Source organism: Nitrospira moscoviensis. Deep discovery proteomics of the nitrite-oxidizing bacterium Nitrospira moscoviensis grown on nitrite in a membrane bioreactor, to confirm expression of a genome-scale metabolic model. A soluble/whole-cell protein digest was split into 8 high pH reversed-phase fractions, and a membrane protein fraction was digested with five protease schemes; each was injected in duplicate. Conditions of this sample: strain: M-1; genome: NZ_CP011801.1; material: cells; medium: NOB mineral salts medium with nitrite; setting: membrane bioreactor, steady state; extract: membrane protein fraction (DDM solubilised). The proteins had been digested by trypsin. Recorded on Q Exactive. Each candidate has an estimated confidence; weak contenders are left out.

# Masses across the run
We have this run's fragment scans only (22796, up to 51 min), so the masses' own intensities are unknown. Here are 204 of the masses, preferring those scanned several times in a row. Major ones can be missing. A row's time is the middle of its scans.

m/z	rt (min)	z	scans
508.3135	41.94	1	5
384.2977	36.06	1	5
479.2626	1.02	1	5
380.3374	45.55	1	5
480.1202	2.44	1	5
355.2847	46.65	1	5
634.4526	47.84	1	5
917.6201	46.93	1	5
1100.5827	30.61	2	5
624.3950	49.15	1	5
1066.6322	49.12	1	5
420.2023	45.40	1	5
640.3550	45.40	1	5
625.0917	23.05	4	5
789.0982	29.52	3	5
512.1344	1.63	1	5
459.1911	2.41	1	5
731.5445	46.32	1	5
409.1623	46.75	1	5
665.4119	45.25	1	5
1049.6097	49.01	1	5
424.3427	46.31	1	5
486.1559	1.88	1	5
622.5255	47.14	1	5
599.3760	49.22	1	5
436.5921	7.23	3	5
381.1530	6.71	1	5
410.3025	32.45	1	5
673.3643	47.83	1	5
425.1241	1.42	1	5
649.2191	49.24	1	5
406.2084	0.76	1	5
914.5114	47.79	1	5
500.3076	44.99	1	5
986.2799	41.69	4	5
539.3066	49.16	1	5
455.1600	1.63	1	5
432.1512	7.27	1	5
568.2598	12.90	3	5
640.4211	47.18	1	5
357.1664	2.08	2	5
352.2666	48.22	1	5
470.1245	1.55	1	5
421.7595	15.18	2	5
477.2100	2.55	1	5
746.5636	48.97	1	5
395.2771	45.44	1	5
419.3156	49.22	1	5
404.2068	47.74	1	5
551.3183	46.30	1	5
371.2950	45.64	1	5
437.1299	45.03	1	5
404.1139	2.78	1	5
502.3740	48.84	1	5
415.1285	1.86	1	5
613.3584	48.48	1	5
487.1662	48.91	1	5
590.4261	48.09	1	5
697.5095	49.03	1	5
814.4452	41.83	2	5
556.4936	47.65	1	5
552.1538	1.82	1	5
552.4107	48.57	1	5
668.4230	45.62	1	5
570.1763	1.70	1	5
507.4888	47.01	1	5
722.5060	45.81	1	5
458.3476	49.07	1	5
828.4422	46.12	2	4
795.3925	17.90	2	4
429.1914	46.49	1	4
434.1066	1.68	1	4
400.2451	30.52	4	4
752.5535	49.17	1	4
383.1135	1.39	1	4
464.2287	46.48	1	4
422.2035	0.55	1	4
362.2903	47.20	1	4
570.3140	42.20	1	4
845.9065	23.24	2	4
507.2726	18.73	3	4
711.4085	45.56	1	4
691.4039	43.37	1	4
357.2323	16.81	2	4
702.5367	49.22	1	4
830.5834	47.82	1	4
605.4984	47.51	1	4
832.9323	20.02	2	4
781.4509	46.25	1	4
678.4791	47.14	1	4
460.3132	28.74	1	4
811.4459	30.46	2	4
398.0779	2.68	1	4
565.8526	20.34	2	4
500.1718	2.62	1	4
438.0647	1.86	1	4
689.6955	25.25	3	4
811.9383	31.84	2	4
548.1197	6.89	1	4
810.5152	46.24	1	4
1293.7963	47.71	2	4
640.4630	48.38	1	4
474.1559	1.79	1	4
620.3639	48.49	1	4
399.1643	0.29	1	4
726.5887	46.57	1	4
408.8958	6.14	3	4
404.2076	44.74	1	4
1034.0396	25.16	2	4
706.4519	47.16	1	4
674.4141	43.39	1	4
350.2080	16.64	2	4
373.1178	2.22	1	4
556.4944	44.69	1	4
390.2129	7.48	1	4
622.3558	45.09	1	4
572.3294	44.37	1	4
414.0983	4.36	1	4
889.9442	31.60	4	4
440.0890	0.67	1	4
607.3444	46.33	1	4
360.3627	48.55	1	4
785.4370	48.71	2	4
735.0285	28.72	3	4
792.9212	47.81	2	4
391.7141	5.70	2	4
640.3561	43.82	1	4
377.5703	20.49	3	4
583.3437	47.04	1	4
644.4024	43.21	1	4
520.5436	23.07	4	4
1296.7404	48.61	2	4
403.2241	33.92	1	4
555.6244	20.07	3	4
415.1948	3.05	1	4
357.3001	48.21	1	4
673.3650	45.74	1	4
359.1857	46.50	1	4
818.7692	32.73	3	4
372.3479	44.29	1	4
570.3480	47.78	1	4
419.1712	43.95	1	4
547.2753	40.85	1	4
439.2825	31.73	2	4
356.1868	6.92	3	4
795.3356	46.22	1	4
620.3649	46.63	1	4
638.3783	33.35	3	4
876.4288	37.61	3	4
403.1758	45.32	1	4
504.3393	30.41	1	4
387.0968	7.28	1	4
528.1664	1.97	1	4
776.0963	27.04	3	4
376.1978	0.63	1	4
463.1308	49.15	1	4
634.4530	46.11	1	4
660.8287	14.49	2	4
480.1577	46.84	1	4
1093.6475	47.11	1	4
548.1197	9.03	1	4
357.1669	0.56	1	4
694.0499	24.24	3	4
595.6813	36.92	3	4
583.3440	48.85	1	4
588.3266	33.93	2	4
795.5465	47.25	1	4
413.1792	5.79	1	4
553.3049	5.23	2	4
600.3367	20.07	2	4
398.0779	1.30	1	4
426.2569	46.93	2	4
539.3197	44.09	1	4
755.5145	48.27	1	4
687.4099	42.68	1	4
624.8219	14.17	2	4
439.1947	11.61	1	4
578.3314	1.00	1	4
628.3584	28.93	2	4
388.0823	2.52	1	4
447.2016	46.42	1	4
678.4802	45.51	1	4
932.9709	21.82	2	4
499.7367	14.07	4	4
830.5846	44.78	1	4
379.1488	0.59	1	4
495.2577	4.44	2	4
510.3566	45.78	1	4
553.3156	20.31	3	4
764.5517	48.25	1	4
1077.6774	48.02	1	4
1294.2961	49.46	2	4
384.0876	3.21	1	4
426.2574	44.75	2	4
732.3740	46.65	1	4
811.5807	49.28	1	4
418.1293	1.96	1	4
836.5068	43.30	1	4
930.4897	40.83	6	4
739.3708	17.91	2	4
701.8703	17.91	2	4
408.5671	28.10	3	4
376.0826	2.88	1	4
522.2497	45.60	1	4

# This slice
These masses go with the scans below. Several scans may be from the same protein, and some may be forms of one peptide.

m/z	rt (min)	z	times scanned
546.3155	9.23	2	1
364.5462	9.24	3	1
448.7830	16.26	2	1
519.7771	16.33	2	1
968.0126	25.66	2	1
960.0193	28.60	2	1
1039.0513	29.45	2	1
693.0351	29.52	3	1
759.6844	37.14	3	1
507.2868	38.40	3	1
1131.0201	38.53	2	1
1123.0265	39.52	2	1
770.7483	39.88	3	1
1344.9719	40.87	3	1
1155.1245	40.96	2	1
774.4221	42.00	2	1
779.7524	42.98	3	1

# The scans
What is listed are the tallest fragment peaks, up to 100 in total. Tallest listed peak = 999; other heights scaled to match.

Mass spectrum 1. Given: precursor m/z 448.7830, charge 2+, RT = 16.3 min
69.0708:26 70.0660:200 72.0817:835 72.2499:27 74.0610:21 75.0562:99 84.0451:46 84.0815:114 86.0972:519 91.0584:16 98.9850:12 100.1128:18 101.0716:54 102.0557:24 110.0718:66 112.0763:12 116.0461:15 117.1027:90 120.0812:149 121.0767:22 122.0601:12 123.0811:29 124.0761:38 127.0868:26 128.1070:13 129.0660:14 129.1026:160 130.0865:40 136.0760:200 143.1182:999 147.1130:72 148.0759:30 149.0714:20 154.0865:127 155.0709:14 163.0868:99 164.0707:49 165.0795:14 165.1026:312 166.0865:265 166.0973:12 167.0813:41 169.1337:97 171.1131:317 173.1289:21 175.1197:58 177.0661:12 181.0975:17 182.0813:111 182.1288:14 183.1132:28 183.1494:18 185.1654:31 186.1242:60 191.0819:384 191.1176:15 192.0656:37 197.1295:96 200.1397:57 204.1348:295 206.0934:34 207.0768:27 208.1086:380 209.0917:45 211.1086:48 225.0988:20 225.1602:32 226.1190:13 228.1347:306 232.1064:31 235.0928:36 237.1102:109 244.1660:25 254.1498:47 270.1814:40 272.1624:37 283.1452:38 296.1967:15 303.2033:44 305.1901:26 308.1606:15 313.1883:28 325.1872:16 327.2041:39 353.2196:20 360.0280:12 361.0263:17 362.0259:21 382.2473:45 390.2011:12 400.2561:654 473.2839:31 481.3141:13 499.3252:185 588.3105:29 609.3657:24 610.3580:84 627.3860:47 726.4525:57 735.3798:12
Peptide call: GIVQVPVGK
Confidence: confident
Assignments: 147.1130: y1, 204.1348: y2, 303.2033: y3, 400.2561: y4, 499.3252: y5, 627.3860: y6, 726.4525: y7, 171.1131: b2, 270.1814: b3, 129.1026: y1-H2O, 130.0865: y1-NH3, 186.1242: y2-H2O, 382.2473: y4-H2O, 610.3580: y6-NH3, 143.1182: a2, 169.1337: internal VP-CO, 197.1295: internal VP, 200.1397: internal VQ-CO, 228.1347: internal VQ, 254.1498: internal PVG, 296.1967: internal VPV, 325.1872: internal QVP, 327.2041: internal VQV, 353.2196: internal VPVG, 70.0660: immonium P, 72.0817: immonium V, 84.0451: immonium Q-NH3, 84.0815: immonium K-NH3, 86.0972: immonium L/I, 101.0716: immonium Q

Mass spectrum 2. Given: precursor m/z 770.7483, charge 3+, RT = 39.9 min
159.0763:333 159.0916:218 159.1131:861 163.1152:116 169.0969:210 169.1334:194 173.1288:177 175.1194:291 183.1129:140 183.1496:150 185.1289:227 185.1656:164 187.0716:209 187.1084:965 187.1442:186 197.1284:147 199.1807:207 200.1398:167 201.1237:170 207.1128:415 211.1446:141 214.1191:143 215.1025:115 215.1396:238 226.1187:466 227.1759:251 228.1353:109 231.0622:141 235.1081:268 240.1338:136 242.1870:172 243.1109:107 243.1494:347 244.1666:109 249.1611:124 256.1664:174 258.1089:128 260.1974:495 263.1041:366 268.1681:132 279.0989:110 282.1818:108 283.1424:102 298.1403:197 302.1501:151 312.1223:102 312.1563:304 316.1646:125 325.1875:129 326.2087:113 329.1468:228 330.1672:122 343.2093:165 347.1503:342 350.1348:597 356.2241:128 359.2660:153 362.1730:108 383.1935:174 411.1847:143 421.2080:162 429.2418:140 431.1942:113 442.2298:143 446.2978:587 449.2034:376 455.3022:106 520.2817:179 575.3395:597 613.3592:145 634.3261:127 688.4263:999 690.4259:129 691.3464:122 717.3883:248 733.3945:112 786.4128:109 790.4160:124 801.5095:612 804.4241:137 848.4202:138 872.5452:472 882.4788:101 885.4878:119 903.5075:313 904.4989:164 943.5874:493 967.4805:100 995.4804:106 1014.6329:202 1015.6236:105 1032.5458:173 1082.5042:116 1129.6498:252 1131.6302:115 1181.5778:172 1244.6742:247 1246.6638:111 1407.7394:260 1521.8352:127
Peptide call: VSFDVNKLYDN[Deamidated]AAAIIESVIK
Confidence: confident
Assignments: 260.1974: y2, 359.2660: y3, 446.2978: y4, 575.3395: y5, 688.4263: y6, 801.5095: y7, 872.5452: y8, 943.5874: y9, 1129.6498: y11, 1244.6742: y12, 1407.7394: y13, 187.1084: b2, 449.2034: b4, 790.4160: b7, 1181.5778: b10, 242.1870: y2-H2O, 215.1396: y4-NH3²⁺, 169.0969: b2-H2O, 316.1646: b3-H2O, 431.1942: b4-H2O, 885.4878: b8-H2O, 967.4805: b18-H2O²⁺, 159.1131: a2, 421.2080: a4, 159.0763: internal N[Deamidated]A-CO, 185.1289: internal AI, 187.0716: internal N[Deamidated]A, 199.1807: internal II-CO, 207.1128: internal SF-CO, 214.1191: internal VN, 215.1025: internal DV, 227.1759: internal II, 231.0622: internal DN[Deamidated], 235.1081: internal SF, 256.1664: internal AAI, 258.1089: internal N[Deamidated]AA, 263.1041: internal FD, 279.0989: internal YD, 312.1563: internal IES-H2O, 329.1468: internal DVN, 330.1672: internal IES, 350.1348: internal SFD, 362.1730: internal FDV, 455.3022: internal VNKL, 520.2817: internal KLYD

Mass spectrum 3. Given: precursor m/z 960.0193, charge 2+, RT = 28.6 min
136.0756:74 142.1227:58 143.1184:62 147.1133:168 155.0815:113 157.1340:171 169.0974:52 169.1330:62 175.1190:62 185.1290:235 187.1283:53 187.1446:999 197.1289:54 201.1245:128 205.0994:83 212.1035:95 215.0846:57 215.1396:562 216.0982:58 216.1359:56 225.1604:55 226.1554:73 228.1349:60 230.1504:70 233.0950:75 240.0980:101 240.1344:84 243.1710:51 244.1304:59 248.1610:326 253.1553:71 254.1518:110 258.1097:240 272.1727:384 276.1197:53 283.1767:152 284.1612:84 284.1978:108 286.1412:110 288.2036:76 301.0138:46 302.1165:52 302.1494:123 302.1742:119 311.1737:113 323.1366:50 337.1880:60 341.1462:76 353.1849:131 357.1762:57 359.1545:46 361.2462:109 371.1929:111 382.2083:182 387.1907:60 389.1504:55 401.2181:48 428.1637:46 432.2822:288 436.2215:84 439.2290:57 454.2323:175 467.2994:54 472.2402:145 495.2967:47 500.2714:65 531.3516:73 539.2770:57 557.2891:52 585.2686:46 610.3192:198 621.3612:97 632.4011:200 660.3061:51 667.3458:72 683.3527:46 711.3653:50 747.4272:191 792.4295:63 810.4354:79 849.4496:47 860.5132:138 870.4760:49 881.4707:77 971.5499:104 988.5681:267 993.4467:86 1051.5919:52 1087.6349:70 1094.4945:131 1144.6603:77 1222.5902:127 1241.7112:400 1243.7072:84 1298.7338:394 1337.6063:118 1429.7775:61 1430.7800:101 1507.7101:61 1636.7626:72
Peptide call: TISSTMGPGVQLDTVALTK
Confidence: confident
Assignments: 147.1133: y1, 248.1610: y2, 361.2462: y3, 432.2822: y4, 531.3516: y5, 632.4011: y6, 747.4272: y7, 860.5132: y8, 988.5681: y9, 1087.6349: y10, 1144.6603: y11, 1241.7112: y12, 621.3612: y12²⁺, 1298.7338: y13, 1429.7775: y14, 215.1396: b2, 302.1742: b3, 230.1504: y2-H2O, 971.5499: y9-NH3, 197.1289: b2-H2O, 284.1612: b3-H2O, 371.1929: b4-H2O, 472.2402: b5-H2O, 660.3061: b7-H2O, 187.1446: a2, 155.0815: internal GP, 157.1340: internal AL-CO, 185.1290: internal AL, 201.1245: internal IS, 205.0994: internal TM-CO, 212.1035: internal GPG, 215.0846: internal TM-H2O, 228.1349: internal VQ, 233.0950: internal TM, 254.1518: internal PGV, 258.1097: internal SST-H2O, 276.1197: internal SST, 284.1978: internal VAL, 311.1737: internal GPGV, 357.1762: internal QLD, 382.2083: internal PGVQ, 387.1907: internal DTVA, 495.2967: internal PGVQL, 610.3192: internal PGVQLD, 1430.7800: y14+i

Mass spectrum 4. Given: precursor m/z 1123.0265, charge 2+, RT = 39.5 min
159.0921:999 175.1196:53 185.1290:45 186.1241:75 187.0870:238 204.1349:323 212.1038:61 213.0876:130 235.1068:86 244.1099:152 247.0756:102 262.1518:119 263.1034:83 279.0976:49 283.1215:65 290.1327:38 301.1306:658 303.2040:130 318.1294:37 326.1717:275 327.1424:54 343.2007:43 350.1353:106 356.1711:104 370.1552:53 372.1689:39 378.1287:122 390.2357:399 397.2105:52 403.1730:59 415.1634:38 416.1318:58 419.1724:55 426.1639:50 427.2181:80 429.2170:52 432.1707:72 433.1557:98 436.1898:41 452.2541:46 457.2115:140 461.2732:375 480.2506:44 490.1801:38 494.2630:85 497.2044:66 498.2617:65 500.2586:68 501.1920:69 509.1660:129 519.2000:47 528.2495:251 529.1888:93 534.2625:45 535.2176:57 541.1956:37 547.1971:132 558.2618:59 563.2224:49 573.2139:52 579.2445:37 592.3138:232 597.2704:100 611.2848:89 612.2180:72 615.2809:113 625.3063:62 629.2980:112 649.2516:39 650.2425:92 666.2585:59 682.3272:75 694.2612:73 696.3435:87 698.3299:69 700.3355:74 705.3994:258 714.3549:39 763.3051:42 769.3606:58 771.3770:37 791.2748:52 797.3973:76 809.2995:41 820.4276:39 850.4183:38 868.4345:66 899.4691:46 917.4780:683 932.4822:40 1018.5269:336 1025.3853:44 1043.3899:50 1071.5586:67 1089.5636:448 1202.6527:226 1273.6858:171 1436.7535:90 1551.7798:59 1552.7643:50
Peptide call: GGWMDFDYAIATPDLMASVGK
Confidence: confident
Assignments: 204.1349: y2, 303.2040: y3, 390.2357: y4, 461.2732: y5, 592.3138: y6, 705.3994: y7, 820.4276: y8, 917.4780: y9, 1018.5269: y10, 1089.5636: y11, 1202.6527: y12, 1273.6858: y13, 1436.7535: y14, 1551.7798: y15, 301.1306: b3, 432.1707: b4, 547.1971: b5, 694.2612: b6, 809.2995: b7, 1043.3899: b9, 186.1241: y2-H2O, 899.4691: y9-H2O, 1071.5586: y11-H2O, 283.1215: b3-H2O, 529.1888: b5-H2O, 1025.3853: b9-H2O, 519.2000: a5, 185.1290: internal AI, 213.0876: internal PD, 235.1068: internal YA, 244.1099: internal GW, 247.0756: internal MD, 263.1034: internal DF, 279.0976: internal DY, 290.1327: internal WM-CO, 318.1294: internal WM, 326.1717: internal PDL, 350.1353: internal DYA, 378.1287: internal DFD, 426.1639: internal FDY, 427.2181: internal TPDL, 433.1557: internal WMD, 457.2115: internal PDLM, 490.1801: internal GWMD, 497.2044: internal FDYA, 528.2495: internal PDLMA, 541.1956: internal DFDY, 615.2809: internal PDLMAS, 159.0921: immonium W

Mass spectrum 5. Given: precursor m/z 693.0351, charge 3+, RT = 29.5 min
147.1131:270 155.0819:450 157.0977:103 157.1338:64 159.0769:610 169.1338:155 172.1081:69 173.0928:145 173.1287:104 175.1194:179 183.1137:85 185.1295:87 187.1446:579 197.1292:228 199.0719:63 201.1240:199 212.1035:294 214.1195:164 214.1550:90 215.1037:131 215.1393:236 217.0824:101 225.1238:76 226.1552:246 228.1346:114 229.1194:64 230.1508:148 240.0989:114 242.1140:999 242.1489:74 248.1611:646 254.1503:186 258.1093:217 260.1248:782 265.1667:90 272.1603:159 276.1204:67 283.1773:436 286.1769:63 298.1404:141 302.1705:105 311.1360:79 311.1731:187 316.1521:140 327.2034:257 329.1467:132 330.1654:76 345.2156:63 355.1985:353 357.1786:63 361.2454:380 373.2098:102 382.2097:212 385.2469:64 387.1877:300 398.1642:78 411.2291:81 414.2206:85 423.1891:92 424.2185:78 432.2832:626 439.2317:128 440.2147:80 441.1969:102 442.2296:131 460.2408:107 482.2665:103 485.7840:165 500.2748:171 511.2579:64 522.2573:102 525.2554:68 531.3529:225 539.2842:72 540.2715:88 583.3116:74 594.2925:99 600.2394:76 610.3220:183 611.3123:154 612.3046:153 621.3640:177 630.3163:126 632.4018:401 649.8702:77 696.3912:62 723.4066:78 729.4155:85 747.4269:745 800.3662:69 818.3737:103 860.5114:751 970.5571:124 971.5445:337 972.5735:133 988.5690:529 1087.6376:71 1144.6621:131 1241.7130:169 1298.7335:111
Against scan 3, this peptide measures about 158.06 Da heavier. Shared peaks include scan 3's y7, y8, y9, y10, y11, y12, y12²⁺ and y13. Moved by the same mass: that scan's b3 to 460.2408 (b5 here).
Peptide call: SATISSTMGPGVQLDTVALTK
Confidence: confident
Assignments: 147.1131: y1, 248.1611: y2, 361.2454: y3, 432.2832: y4, 531.3529: y5, 632.4018: y6, 747.4269: y7, 860.5114: y8, 988.5690: y9, 1087.6376: y10, 1144.6621: y11, 1241.7130: y12, 621.3640: y12²⁺, 1298.7335: y13, 649.8702: y13²⁺, 159.0769: b2, 260.1248: b3, 373.2098: b4, 460.2408: b5, 230.1508: y2-H2O, 729.4155: y7-H2O, 970.5571: y9-H2O, 971.5445: y9-NH3, 485.7840: y9-H2O²⁺, 242.1140: b3-H2O, 355.1985: b4-H2O, 442.2296: b5-H2O, 630.3163: b7-H2O, 818.3737: b9-H2O, 345.2156: a4, 155.0819: internal GP, 157.0977: internal GV, 157.1338: internal AL-CO, 173.0928: internal AT, 173.1287: internal IS-CO, 183.1137: internal IS-H2O, 185.1295: internal AL, 187.1446: internal TI-CO, 197.1292: internal TI-H2O, 199.0719: internal DT-H2O, 201.1240: internal IS, 212.1035: internal GPG, 214.1550: internal QL-CO, 215.1393: internal TI, 217.0824: internal DT, 228.1346: internal VQ, 229.1194: internal LD, 242.1489: internal QL, 254.1503: internal PGV, 258.1093: internal SST-H2O, 272.1603: internal TVA, 276.1204: internal SST, 286.1769: internal ATI, 298.1404: internal DTV-H2O, 302.1705: internal TIS, 311.1731: internal GPGV, 316.1521: internal DTV, 330.1654: internal LDT, 357.1786: internal QLD, 382.2097: internal PGVQ, 385.2469: internal TVAL, 387.1877: internal DTVA, 610.3220: internal PGVQLD

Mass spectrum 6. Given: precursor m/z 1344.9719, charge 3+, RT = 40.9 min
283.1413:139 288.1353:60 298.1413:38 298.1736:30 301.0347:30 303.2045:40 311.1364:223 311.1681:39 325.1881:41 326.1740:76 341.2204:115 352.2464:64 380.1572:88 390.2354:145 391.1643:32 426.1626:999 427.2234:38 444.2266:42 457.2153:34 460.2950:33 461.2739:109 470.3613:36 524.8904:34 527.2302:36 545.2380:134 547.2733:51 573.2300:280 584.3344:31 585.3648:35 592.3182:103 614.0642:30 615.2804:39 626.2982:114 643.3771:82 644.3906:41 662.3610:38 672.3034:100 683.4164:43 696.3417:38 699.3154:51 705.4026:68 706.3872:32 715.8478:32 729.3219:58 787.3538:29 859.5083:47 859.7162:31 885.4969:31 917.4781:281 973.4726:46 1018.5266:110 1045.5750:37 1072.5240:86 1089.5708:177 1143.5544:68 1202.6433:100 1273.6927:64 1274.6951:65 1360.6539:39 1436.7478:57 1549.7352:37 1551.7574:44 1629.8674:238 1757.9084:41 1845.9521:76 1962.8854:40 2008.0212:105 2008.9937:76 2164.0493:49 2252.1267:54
Compared with scan 4, this peptide measures about 1787.86 Da heavier. Shared peaks include that scan's y7, y9, y10, y11, y12, y13, y14 and y15.
Peptide call: [Gln->pyro-Glu]-QAGADFVGADDLM[Oxidation]EKIKGGWMDFDYAIATPDLMASVGK
Confidence: tentative
Could also be: [Gln->pyro-Glu]-QAGADFVGADDLMEKIKGGWM[Oxidation]DFDYAIATPDLMASVGK - doubtful
Assignments (first sequence): 303.2045: y3, 390.2354: y4, 461.2739: y5, 592.3182: y6, 705.4026: y7, 917.4781: y9, 1018.5266: y10, 1089.5708: y11, 1202.6433: y12, 1273.6927: y13, 1436.7478: y14, 1551.7574: y15, 311.1364: b4, 426.1626: b5, 573.2300: b6, 672.3034: b7, 729.3219: b8, 1072.5240: y11-NH3, 283.1413: a4, 545.2380: a6, 326.1740: internal PDL, 391.1643: internal GADF, 427.2234: internal TPDL, 457.2153: internal PDLM, 615.2804: internal PDLMAS, 1274.6951: y13+i

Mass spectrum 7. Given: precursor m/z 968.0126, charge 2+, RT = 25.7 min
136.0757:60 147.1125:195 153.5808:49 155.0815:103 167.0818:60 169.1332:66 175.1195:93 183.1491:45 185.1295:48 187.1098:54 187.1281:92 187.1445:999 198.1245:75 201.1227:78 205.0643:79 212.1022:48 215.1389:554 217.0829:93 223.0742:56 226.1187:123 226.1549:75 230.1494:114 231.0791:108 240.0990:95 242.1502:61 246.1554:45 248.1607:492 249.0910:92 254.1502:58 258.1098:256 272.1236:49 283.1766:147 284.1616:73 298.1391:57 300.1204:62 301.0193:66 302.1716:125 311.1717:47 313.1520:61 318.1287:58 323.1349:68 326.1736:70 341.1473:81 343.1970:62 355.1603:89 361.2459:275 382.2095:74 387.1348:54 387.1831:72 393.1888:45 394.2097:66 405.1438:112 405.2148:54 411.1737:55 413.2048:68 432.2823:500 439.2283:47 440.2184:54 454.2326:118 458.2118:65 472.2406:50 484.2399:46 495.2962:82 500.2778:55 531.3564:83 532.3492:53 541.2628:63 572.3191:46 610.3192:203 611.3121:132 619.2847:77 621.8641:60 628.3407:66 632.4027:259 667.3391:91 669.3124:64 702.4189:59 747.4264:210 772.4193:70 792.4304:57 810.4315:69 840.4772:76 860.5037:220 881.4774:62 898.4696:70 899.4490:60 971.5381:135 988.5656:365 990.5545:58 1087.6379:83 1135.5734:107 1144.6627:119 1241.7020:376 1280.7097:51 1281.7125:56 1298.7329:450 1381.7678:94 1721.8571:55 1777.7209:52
Compared with scan 3, the neutral mass is about 15.99 Da heavier. The peaks in common include that scan's y6, y7, y8, y9, y10, y11, y12 and y13.
Peptide call: TISSTM[Oxidation]GPGVQLDTVALTK
Confidence: confident
Assignments: 147.1125: y1, 248.1607: y2, 361.2459: y3, 432.2823: y4, 531.3564: y5, 632.4027: y6, 747.4264: y7, 860.5037: y8, 988.5656: y9, 1087.6379: y10, 1144.6627: y11, 1241.7020: y12, 1298.7329: y13, 215.1389: b2, 302.1716: b3, 230.1494: y2-H2O, 971.5381: y9-NH3, 1280.7097: y13-H2O, 1281.7125: y13-NH3, 1381.7678: y14-CH4SO, 284.1616: b3-H2O, 472.2406: b5-H2O, 619.2847: b6-H2O, 187.1445: a2, 155.0815: internal GP, 185.1295: internal AL, 201.1227: internal IS, 205.0643: internal M[Oxidation]G, 212.1022: internal GPG, 217.0829: internal DT, 231.0791: internal TM[Oxidation]-H2O, 242.1502: internal QL, 249.0910: internal TM[Oxidation], 254.1502: internal PGV, 311.1717: internal GPGV, 382.2095: internal PGVQ, 495.2962: internal PGVQL, 610.3192: internal PGVQLD

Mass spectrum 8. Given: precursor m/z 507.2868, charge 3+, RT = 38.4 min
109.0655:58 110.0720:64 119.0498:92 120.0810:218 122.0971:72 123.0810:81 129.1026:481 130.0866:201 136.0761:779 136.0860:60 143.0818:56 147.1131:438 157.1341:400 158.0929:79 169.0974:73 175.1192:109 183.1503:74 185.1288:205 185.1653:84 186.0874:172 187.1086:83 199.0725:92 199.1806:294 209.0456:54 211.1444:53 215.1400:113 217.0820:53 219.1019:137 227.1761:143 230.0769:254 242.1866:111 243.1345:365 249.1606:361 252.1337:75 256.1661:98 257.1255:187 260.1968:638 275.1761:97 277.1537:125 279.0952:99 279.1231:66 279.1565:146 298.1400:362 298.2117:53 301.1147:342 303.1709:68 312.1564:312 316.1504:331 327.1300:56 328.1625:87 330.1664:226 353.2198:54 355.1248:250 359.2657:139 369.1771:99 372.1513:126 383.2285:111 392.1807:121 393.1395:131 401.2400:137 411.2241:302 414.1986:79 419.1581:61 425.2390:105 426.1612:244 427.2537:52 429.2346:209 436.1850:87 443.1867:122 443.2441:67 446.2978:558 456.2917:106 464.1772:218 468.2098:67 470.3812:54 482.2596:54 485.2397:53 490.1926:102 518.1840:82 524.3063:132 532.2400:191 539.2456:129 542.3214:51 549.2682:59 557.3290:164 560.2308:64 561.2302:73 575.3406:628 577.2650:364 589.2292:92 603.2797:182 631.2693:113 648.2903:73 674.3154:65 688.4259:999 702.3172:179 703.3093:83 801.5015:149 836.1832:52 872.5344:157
Compared with scan 2, the neutral mass is about 790.38 Da lighter. Recurring here: scan 2's y2, y3, y4, y5, y6, y7 and y8.
Peptide call: LYDNAAAIIESVIK
Confidence: confident
Assignments: 147.1131: y1, 260.1968: y2, 359.2657: y3, 446.2978: y4, 575.3406: y5, 688.4259: y6, 801.5015: y7, 872.5344: y8, 277.1537: b2, 392.1807: b3, 577.2650: b5, 648.2903: b6, 129.1026: y1-H2O, 130.0866: y1-NH3, 242.1866: y2-H2O, 215.1400: y4-NH3²⁺, 557.3290: y5-H2O, 560.2308: b5-NH3, 631.2693: b6-NH3, 702.3172: b7-NH3, 249.1606: a2, 549.2682: a5, 256.1661: internal AAI, 257.1255: internal NAA, 298.1400: internal ESV-H2O, 298.2117: internal AII, 301.1147: internal DNA, 312.1564: internal IES-H2O, 316.1504: internal ESV, 328.1625: internal NAAA, 330.1664: internal IES, 372.1513: internal DNAA, 393.1395: internal YDN, 427.2537: internal AIIE, 429.2346: internal IESV, 464.1772: internal YDNA, 136.0761: immonium Y

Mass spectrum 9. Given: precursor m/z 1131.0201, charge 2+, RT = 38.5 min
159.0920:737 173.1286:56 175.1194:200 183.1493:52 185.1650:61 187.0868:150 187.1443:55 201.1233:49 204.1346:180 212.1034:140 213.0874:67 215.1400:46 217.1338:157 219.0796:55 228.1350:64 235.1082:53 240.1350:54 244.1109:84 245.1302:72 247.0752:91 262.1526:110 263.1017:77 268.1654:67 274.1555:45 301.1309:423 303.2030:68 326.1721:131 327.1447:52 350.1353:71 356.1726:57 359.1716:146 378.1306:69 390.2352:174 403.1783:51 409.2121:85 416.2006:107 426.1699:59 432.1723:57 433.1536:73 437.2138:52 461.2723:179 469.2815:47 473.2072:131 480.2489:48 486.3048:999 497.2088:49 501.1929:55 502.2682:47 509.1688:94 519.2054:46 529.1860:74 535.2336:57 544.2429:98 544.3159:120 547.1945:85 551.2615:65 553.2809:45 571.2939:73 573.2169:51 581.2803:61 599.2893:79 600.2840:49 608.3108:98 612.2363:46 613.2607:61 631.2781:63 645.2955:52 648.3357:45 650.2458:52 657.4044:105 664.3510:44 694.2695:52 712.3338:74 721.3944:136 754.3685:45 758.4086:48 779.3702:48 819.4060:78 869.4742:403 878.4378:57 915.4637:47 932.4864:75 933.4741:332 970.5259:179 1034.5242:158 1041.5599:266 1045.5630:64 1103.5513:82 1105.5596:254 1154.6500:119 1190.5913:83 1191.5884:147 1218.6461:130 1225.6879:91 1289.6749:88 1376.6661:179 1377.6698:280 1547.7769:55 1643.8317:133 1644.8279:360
Relative to scan 4, this peptide measures about 15.99 Da heavier. The peaks in common include that scan's b3, b4, b5, b6, y2, y3, y4 and y5. Shifted by that mass: scan 4's y6 to 608.3108, y7 to 721.3944, y9 to 933.4741, y10 to 1034.5242, y11 to 1105.5596.
Peptide call: GGWMDFDYAIATPDLM[Oxidation]ASVGK
Confidence: confident
Assignments: 204.1346: y2, 303.2030: y3, 390.2352: y4, 461.2723: y5, 608.3108: y6, 721.3944: y7, 933.4741: y9, 1034.5242: y10, 1105.5596: y11, 553.2809: y11²⁺, 1218.6461: y12, 1289.6749: y13, 301.1309: b3, 432.1723: b4, 547.1945: b5, 694.2695: b6, 869.4742: y9-CH4SO, 915.4637: y9-H2O, 970.5259: y10-CH4SO, 1041.5599: y11-CH4SO, 1154.6500: y12-CH4SO, 1225.6879: y13-CH4SO, 529.1860: b5-H2O, 519.2054: a5, 326.1721: internal PDL, 350.1353: internal DYA, 378.1306: internal DFD, 426.1699: internal FDY, 433.1536: internal WMD, 473.2072: internal PDLM[Oxidation], 509.1688: internal MDFD, 544.2429: internal PDLM[Oxidation]A, 631.2781: internal PDLM[Oxidation]AS, 159.0920: immonium W
Probable co-eluting peptide: SLGPFNPGIWSGNIMSDPTLR, 2+, precursor 1130.07. Ions: 175.1194: y1, 201.1233: b2, 486.3048: y4, 502.2682: b5, 819.4060: y7, 932.4864: y8, 1103.5513: y10, 1190.5913: y11, 1376.6661: y12, 1643.8317: y15

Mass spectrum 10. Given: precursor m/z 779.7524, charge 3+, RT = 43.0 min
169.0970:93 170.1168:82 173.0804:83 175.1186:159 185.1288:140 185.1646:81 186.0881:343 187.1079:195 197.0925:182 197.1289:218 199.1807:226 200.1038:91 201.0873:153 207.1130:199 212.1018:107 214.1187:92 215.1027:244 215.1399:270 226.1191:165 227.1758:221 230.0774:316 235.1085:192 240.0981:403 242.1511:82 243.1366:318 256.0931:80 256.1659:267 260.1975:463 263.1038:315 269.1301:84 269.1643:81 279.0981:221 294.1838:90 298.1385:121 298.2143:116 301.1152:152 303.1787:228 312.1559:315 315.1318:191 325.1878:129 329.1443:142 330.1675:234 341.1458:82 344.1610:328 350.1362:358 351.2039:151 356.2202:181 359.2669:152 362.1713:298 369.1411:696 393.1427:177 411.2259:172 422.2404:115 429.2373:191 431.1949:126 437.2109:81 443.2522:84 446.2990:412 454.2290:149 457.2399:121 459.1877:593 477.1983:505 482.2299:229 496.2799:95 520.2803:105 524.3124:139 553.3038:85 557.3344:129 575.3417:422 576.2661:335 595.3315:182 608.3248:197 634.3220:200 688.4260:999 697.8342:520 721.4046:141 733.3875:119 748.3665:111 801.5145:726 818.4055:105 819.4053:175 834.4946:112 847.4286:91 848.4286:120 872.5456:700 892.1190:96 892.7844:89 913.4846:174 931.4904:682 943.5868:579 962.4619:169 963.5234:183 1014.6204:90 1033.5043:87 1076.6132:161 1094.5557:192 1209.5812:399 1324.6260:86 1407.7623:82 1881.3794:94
Compared with scan 2, this peptide measures about 27.01 Da heavier. Shared peaks include scan 2's y2, y3, y4, y5, y6, y7, y8 and y9.
Peptide call: [Formyl]-VSFDVNKLYDNAAAIIESVIK
Confidence: leaning
Could also be: VS[Formyl]FDVNKLYDNAAAIIESVIK - doubtful
Assignments (first sequence): 260.1975: y2, 359.2669: y3, 446.2990: y4, 575.3417: y5, 688.4260: y6, 801.5145: y7, 872.5456: y8, 943.5868: y9, 1014.6204: y10, 215.1027: b2, 362.1713: b3, 477.1983: b4, 576.2661: b5, 818.4055: b7, 931.4904: b8, 1094.5557: b9, 1209.5812: b10, 697.8342: b12²⁺, 215.1399: y4-NH3²⁺, 557.3344: y5-H2O, 197.0925: b2-H2O, 344.1610: b3-H2O, 459.1877: b4-H2O, 913.4846: b8-H2O, 457.2399: b8-H2O²⁺, 187.1079: a2, 185.1288: internal AI, 186.0881: internal NA, 199.1807: internal II-CO, 207.1130: internal SF-CO, 214.1187: internal VN, 227.1758: internal II, 230.0774: internal DN, 235.1085: internal SF, 243.1366: internal IE, 256.1659: internal AAI, 263.1038: internal FD, 279.0981: internal YD, 298.2143: internal AII, 301.1152: internal DNA, 312.1559: internal IES-H2O, 329.1443: internal DVN, 330.1675: internal IES, 350.1362: internal SFD, 356.2202: internal IIE, 393.1427: internal YDN, 429.2373: internal IESV, 443.2522: internal IIES, 520.2803: internal KLYD

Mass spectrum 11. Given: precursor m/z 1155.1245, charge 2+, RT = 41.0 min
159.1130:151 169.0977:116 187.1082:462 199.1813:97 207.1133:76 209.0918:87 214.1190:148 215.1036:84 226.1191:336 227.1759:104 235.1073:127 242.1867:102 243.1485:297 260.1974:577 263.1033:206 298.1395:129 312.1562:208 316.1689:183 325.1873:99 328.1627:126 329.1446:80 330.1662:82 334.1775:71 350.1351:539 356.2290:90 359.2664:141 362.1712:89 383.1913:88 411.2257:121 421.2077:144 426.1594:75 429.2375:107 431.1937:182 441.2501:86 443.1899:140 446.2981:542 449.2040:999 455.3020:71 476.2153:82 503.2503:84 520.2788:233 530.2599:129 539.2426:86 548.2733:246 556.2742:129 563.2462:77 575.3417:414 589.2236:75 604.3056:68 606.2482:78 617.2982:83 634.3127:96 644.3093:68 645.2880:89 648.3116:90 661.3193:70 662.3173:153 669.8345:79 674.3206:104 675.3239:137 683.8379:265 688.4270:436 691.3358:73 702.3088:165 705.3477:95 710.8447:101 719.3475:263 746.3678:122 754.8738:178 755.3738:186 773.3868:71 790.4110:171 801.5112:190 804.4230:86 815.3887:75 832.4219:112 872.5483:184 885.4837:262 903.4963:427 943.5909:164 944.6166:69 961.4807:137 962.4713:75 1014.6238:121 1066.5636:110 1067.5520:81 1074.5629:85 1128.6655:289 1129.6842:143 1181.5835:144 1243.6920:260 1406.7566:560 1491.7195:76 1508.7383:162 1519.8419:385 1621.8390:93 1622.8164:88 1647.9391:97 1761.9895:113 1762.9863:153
Against scan 2, this peptide measures about 0.99 Da lighter. Shared peaks include scan 2's y2, y3, y4, y5, y6, y7, y8 and y9. Moved by the same mass: that scan's y11 to 1128.6655, y12 to 1243.6920, y13 to 1406.7566.
Peptide call: VSFDVNKLYDNAAAIIESVIK
Confidence: confident
Assignments: 260.1974: y2, 359.2664: y3, 446.2981: y4, 575.3417: y5, 688.4270: y6, 801.5112: y7, 872.5483: y8, 943.5909: y9, 1014.6238: y10, 1128.6655: y11, 1243.6920: y12, 1406.7566: y13, 1519.8419: y14, 1647.9391: y15, 1761.9895: y16, 187.1082: b2, 334.1775: b3, 449.2040: b4, 548.2733: b5, 662.3173: b6, 790.4110: b7, 903.4963: b8, 1066.5636: b9, 1181.5835: b10, 683.8379: b12²⁺, 1508.7383: b14, 754.8738: b14²⁺, 1621.8390: b15, 242.1867: y2-H2O, 169.0977: b2-H2O, 316.1689: b3-H2O, 431.1937: b4-H2O, 530.2599: b5-H2O, 644.3093: b6-H2O, 645.2880: b6-NH3, 773.3868: b7-NH3, 885.4837: b8-H2O, 675.3239: b12-NH3²⁺, 710.8447: b13-NH3²⁺, 1491.7195: b14-NH3, 746.3678: b14-NH3²⁺, 159.1130: a2, 421.2077: a4, 520.2788: a5, 199.1813: internal II-CO, 207.1133: internal SF-CO, 214.1190: internal VN, 215.1036: internal DV, 227.1759: internal II, 235.1073: internal SF, 263.1033: internal FD, 312.1562: internal IES-H2O, 328.1627: internal NAAA, 329.1446: internal DVN, 330.1662: internal IES, 350.1351: internal SFD, 356.2290: internal NKL, 362.1712: internal FDV, 429.2375: internal IESV, 455.3020: internal VNKL, 476.2153: internal FDVN, 755.3738: b14²⁺+i, 1762.9863: y16+i

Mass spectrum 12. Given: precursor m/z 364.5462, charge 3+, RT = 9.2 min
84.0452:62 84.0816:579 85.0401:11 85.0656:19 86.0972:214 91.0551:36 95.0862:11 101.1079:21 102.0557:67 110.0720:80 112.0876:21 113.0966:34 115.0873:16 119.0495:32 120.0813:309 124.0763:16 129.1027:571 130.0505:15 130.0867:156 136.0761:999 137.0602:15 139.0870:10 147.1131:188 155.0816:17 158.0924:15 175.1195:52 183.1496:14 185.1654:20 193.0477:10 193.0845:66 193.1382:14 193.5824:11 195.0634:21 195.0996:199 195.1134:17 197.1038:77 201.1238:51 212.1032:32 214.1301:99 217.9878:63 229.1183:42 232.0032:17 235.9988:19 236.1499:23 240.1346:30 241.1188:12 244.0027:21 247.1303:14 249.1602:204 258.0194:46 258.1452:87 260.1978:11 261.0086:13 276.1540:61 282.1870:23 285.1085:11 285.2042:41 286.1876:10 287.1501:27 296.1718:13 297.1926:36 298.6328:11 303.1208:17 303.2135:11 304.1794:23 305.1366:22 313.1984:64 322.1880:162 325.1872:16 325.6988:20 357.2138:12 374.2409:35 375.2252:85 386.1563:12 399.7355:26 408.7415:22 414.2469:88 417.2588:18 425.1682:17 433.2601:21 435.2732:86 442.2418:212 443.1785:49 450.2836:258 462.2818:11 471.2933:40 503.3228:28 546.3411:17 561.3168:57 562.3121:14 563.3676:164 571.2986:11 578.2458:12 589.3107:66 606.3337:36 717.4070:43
Peptide call: GRVEFKVEK
Confidence: confident
Assignments: 147.1131: y1, 276.1540: y2, 375.2252: y3, 503.3228: y4, 325.6988: y5²⁺, 214.1301: b2, 313.1984: b3, 442.2418: b4, 589.3107: b5, 717.4070: b6, 408.7415: b7²⁺, 129.1027: y1-H2O, 130.0867: y1-NH3, 258.1452: y2-H2O, 357.2138: y3-H2O, 197.1038: b2-NH3, 296.1718: b3-NH3, 571.2986: b5-H2O, 399.7355: b7-H2O²⁺, 285.2042: a3, 414.2469: a4, 561.3168: a5, 84.0452: immonium E-H2O, 84.0816: immonium K-NH3, 101.1079: immonium K, 102.0557: immonium E, 112.0876: immonium R-NH3, 120.0813: immonium F

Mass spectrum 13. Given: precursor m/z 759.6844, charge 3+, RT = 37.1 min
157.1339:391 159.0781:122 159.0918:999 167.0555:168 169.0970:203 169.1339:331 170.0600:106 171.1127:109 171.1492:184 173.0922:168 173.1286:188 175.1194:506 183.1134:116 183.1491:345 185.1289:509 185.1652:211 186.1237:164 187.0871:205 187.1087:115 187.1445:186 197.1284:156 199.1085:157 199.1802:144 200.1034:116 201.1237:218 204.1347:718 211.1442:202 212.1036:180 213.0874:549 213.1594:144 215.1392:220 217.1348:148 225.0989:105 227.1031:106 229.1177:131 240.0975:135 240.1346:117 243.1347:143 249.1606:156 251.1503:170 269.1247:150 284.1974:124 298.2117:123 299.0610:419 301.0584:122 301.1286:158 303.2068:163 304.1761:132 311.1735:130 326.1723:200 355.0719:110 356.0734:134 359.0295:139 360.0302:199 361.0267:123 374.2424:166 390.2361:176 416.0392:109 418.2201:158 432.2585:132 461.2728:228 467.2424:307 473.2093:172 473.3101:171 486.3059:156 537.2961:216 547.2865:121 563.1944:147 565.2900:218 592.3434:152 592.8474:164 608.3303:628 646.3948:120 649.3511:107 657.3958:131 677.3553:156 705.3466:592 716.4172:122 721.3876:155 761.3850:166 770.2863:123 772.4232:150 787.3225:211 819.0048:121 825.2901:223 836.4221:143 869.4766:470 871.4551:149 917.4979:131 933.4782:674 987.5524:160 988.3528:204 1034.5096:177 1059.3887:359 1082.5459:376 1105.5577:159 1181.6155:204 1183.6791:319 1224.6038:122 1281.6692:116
Compared with scan 9, the neutral mass is about 16.01 Da heavier. Shared peaks include that scan's y2, y3, y4, y5, y7, y9, y10 and y11. Moved by the same mass: scan 9's b5 to 563.1944.
Peptide call: GGWM[Oxidation]DFDYAIATPDLM[Oxidation]ASVGK
Confidence: confident
Assignments: 204.1347: y2, 303.2068: y3, 390.2361: y4, 461.2728: y5, 721.3876: y7, 836.4221: y8, 933.4782: y9, 467.2424: y9²⁺, 1034.5096: y10, 1105.5577: y11, 301.1286: b3, 563.1944: b5, 825.2901: b7, 988.3528: b8, 1059.3887: b9, 186.1237: y2-H2O, 187.1087: y2-NH3, 657.3958: y7-CH4SO, 772.4232: y8-CH4SO, 869.4766: y9-CH4SO, 326.1723: internal PDL, 473.2093: internal PDLM[Oxidation], 159.0918: immonium W

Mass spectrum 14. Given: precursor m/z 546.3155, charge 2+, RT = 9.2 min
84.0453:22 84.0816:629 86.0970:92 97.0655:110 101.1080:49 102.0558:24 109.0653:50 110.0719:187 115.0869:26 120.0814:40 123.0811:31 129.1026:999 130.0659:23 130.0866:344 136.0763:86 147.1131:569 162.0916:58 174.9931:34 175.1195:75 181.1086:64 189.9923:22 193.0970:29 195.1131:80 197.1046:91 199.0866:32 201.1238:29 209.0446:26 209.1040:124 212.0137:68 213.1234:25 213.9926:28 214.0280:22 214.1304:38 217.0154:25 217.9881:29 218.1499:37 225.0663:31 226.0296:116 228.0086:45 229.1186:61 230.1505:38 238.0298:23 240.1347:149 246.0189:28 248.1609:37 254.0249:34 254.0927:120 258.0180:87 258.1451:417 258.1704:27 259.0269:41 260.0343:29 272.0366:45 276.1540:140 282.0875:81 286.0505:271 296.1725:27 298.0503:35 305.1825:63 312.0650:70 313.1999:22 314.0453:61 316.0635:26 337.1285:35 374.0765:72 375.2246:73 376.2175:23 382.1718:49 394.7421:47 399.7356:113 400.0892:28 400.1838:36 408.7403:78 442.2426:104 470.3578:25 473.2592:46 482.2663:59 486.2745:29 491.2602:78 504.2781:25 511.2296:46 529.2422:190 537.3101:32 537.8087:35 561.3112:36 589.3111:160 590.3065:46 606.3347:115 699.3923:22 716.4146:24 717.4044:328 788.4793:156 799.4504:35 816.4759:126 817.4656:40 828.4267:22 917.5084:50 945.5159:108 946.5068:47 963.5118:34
The same neutral mass as scan 12, at another charge and at about the same time. Recurring here: scan 12's b3, b4, b5, b6, b7²⁺, y1, y2 and y3.
Peptide call: GRVEFKVEK
Confidence: confident
Assignments: 147.1131: y1, 276.1540: y2, 375.2246: y3, 214.1304: b2, 313.1999: b3, 442.2426: b4, 589.3111: b5, 717.4044: b6, 816.4759: b7, 408.7403: b7²⁺, 945.5159: b8, 473.2592: b8²⁺, 129.1026: y1-H2O, 130.0866: y1-NH3, 258.1451: y2-H2O, 197.1046: b2-NH3, 296.1725: b3-NH3, 699.3923: b6-H2O, 799.4504: b7-NH3, 399.7356: b7-H2O²⁺, 561.3112: a5, 788.4793: a7, 537.3101: precursor-H2O²⁺, 84.0453: immonium E-H2O, 84.0816: immonium K-NH3, 101.1080: immonium K, 102.0558: immonium E, 120.0814: immonium F, 537.8087: precursor-H2O²⁺+i

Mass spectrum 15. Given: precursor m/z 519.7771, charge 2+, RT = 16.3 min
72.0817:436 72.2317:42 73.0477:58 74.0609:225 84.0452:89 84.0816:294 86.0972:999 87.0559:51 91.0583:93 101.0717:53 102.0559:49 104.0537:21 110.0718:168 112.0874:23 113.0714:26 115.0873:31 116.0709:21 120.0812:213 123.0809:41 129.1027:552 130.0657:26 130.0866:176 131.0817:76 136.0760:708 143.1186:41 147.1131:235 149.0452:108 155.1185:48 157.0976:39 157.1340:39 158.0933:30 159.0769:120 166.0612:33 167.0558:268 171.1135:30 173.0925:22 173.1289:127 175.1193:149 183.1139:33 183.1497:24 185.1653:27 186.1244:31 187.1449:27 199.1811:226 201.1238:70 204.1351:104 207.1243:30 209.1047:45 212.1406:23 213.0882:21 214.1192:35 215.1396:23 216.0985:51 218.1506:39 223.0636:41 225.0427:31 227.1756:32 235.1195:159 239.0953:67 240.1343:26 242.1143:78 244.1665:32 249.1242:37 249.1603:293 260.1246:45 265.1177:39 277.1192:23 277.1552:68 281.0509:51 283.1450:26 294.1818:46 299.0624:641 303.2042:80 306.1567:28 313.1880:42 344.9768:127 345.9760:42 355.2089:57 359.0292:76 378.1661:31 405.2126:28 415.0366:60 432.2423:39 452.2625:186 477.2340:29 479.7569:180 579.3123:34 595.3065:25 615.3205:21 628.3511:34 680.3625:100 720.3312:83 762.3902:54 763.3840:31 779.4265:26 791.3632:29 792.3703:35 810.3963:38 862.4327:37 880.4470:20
Peptide call: TGTVTFEVGK
Confidence: confident
Assignments: 147.1131: y1, 204.1351: y2, 303.2042: y3, 432.2423: y4, 579.3123: y5, 680.3625: y6, 779.4265: y7, 159.0769: b2, 260.1246: b3, 129.1027: y1-H2O, 130.0866: y1-NH3, 186.1244: y2-H2O, 242.1143: b3-H2O, 74.0609: a1, 131.0817: a2, 378.1661: internal TFE, 477.2340: internal VTFE, 72.0817: immonium V, 84.0452: immonium E-H2O, 84.0816: immonium K-NH3, 102.0559: immonium E, 120.0812: immonium F

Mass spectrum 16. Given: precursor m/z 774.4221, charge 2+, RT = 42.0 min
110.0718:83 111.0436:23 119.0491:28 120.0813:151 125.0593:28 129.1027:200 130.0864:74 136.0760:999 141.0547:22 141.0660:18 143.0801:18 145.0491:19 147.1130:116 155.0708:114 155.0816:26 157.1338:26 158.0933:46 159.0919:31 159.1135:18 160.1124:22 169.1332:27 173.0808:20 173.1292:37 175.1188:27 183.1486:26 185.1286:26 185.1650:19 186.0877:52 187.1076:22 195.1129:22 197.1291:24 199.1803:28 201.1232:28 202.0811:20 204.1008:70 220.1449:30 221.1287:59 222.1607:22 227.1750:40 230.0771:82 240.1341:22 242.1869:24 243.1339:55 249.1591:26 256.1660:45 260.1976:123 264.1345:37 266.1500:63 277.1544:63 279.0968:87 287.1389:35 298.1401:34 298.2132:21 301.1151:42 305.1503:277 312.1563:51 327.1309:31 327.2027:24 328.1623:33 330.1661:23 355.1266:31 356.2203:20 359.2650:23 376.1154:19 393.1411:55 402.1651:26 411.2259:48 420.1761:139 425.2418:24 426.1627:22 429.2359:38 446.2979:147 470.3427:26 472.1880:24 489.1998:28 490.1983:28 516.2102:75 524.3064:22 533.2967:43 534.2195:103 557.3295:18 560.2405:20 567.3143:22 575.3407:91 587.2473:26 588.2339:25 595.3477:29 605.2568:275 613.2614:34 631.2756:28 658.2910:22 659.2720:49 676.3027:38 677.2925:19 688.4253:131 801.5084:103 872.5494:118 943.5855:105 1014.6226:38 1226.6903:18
Against scan 8, this peptide measures about 27.99 Da heavier. Shared peaks include scan 8's y1, y2, y3, y4, y5, y6, y7 and y8. Shifted by that mass: that scan's b2 to 305.1503, b3 to 420.1761, b5 to 605.2568.
Peptide call: [Formyl]-LYDNAAAIIESVIK
Confidence: leaning
Assignments: 147.1130: y1, 260.1976: y2, 359.2650: y3, 446.2979: y4, 575.3407: y5, 688.4253: y6, 801.5084: y7, 872.5494: y8, 943.5855: y9, 1014.6226: y10, 305.1503: b2, 420.1761: b3, 534.2195: b4, 605.2568: b5, 129.1027: y1-H2O, 130.0864: y1-NH3, 242.1869: y2-H2O, 557.3295: y5-H2O, 287.1389: b2-H2O, 402.1651: b3-H2O, 516.2102: b4-H2O, 587.2473: b5-H2O, 588.2339: b5-NH3, 659.2720: b6-NH3, 277.1544: a2, 143.0801: internal AA, 157.1338: internal AI-CO, 158.0933: internal NA-CO, 159.1135: internal SV-CO, 185.1286: internal AI, 186.0877: internal NA, 187.1076: internal SV, 199.1803: internal II-CO, 202.0811: internal DN-CO, 227.1750: internal II, 230.0771: internal DN, 243.1339: internal IE, 256.1660: internal AAI, 279.0968: internal YD, 298.2132: internal AII, 301.1151: internal DNA, 312.1563: internal IES-H2O, 327.2027: internal AAAI, 328.1623: internal NAAA, 330.1661: internal IES, 356.2203: internal IIE, 393.1411: internal YDN, 429.2359: internal IESV, 136.0760: immonium Y

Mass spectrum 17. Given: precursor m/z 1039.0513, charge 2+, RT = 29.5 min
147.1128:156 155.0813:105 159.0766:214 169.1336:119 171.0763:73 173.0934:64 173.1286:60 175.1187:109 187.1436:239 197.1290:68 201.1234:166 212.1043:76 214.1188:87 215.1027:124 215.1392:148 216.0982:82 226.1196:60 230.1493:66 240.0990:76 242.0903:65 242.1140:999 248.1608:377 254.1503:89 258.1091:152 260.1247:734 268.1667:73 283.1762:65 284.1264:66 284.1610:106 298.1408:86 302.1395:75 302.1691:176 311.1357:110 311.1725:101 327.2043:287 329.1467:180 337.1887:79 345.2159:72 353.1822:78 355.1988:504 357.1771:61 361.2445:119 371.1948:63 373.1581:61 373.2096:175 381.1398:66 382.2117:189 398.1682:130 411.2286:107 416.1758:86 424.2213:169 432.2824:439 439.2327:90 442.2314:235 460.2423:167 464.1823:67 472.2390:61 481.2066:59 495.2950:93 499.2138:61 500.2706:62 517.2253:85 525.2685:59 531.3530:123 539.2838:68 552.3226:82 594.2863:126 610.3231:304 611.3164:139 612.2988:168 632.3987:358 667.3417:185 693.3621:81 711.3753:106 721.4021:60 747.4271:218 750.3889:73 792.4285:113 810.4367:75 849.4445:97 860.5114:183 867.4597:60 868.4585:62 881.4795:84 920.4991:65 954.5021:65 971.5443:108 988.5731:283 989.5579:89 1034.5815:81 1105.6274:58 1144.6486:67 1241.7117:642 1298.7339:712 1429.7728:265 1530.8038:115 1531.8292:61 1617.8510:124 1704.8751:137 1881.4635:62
Same neutral mass as scan 5, in a different charge state and at about the same time. The peaks in common include that scan's y5, y6, y7, y8, y9, y11, y12 and y13.
Peptide call: SATISSTMGPGVQLDTVALTK
Confidence: confident
Assignments: 147.1128: y1, 248.1608: y2, 361.2445: y3, 432.2824: y4, 531.3530: y5, 632.3987: y6, 747.4271: y7, 860.5114: y8, 988.5731: y9, 1144.6486: y11, 1241.7117: y12, 1298.7339: y13, 1429.7728: y14, 1617.8510: y16, 1704.8751: y17, 159.0766: b2, 260.1247: b3, 373.2096: b4, 460.2423: b5, 230.1493: y2-H2O, 971.5443: y9-NH3, 242.1140: b3-H2O, 355.1988: b4-H2O, 442.2314: b5-H2O, 345.2159: a4, 155.0813: internal GP, 173.0934: internal AT, 173.1286: internal IS-CO, 187.1436: internal TI-CO, 197.1290: internal TI-H2O, 201.1234: internal IS, 212.1043: internal GPG, 215.1392: internal TI, 254.1503: internal PGV, 284.1610: internal TIS-H2O, 302.1691: internal TIS, 311.1725: internal GPGV, 357.1771: internal QLD, 382.2117: internal PGVQ, 495.2950: internal PGVQL, 610.3231: internal PGVQLD

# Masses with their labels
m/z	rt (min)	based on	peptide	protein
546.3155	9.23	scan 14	GRVEFKVEK	rplA
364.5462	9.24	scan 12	GRVEFKVEK	rplA
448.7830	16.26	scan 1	GIVQVPVGK	rplA
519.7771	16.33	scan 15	TGTVTFEVGK	rplA
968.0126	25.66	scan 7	TISSTM[Oxidation]GPGVQLDTVALTK	rplA
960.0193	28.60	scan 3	TISSTMGPGVQLDTVALTK	rplA
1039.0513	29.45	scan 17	SATISSTMGPGVQLDTVALTK	rplA
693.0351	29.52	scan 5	SATISSTMGPGVQLDTVALTK	rplA
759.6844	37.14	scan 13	GGWM[Oxidation]DFDYAIATPDLM[Oxidation]ASVGK	rplA
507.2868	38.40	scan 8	LYDNAAAIIESVIK	rplA
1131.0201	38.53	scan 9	GGWMDFDYAIATPDLM[Oxidation]ASVGK	rplA
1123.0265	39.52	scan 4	GGWMDFDYAIATPDLMASVGK	rplA
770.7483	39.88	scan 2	VSFDVNKLYDN[Deamidated]AAAIIESVIK	rplA
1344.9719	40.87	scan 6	[Gln->pyro-Glu]-QAGADFVGADDLM[Oxidation]EKIKGGWMDFDYAIATPDLMASVGK (site uncertain)	rplA
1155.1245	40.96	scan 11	VSFDVNKLYDNAAAIIESVIK	rplA
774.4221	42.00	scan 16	[Formyl]-LYDNAAAIIESVIK (uncertain)	rplA, if the peptide is right
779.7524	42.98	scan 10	[Formyl]-VSFDVNKLYDNAAAIIESVIK (site uncertain)	rplA

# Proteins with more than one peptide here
- Scans 1, 2, 3, 4, 5, 6, 7, 8, 9, 10, 11, 12, 13, 14, 15 and 17: 9 peptides of Large ribosomal subunit protein uL1 (rplA, A0A0K2G9K8). These scans cover residues 85-122, 138-147, 155-163, 165-194 and 207-227 of its 230 residues. Scan 16 may belong here too.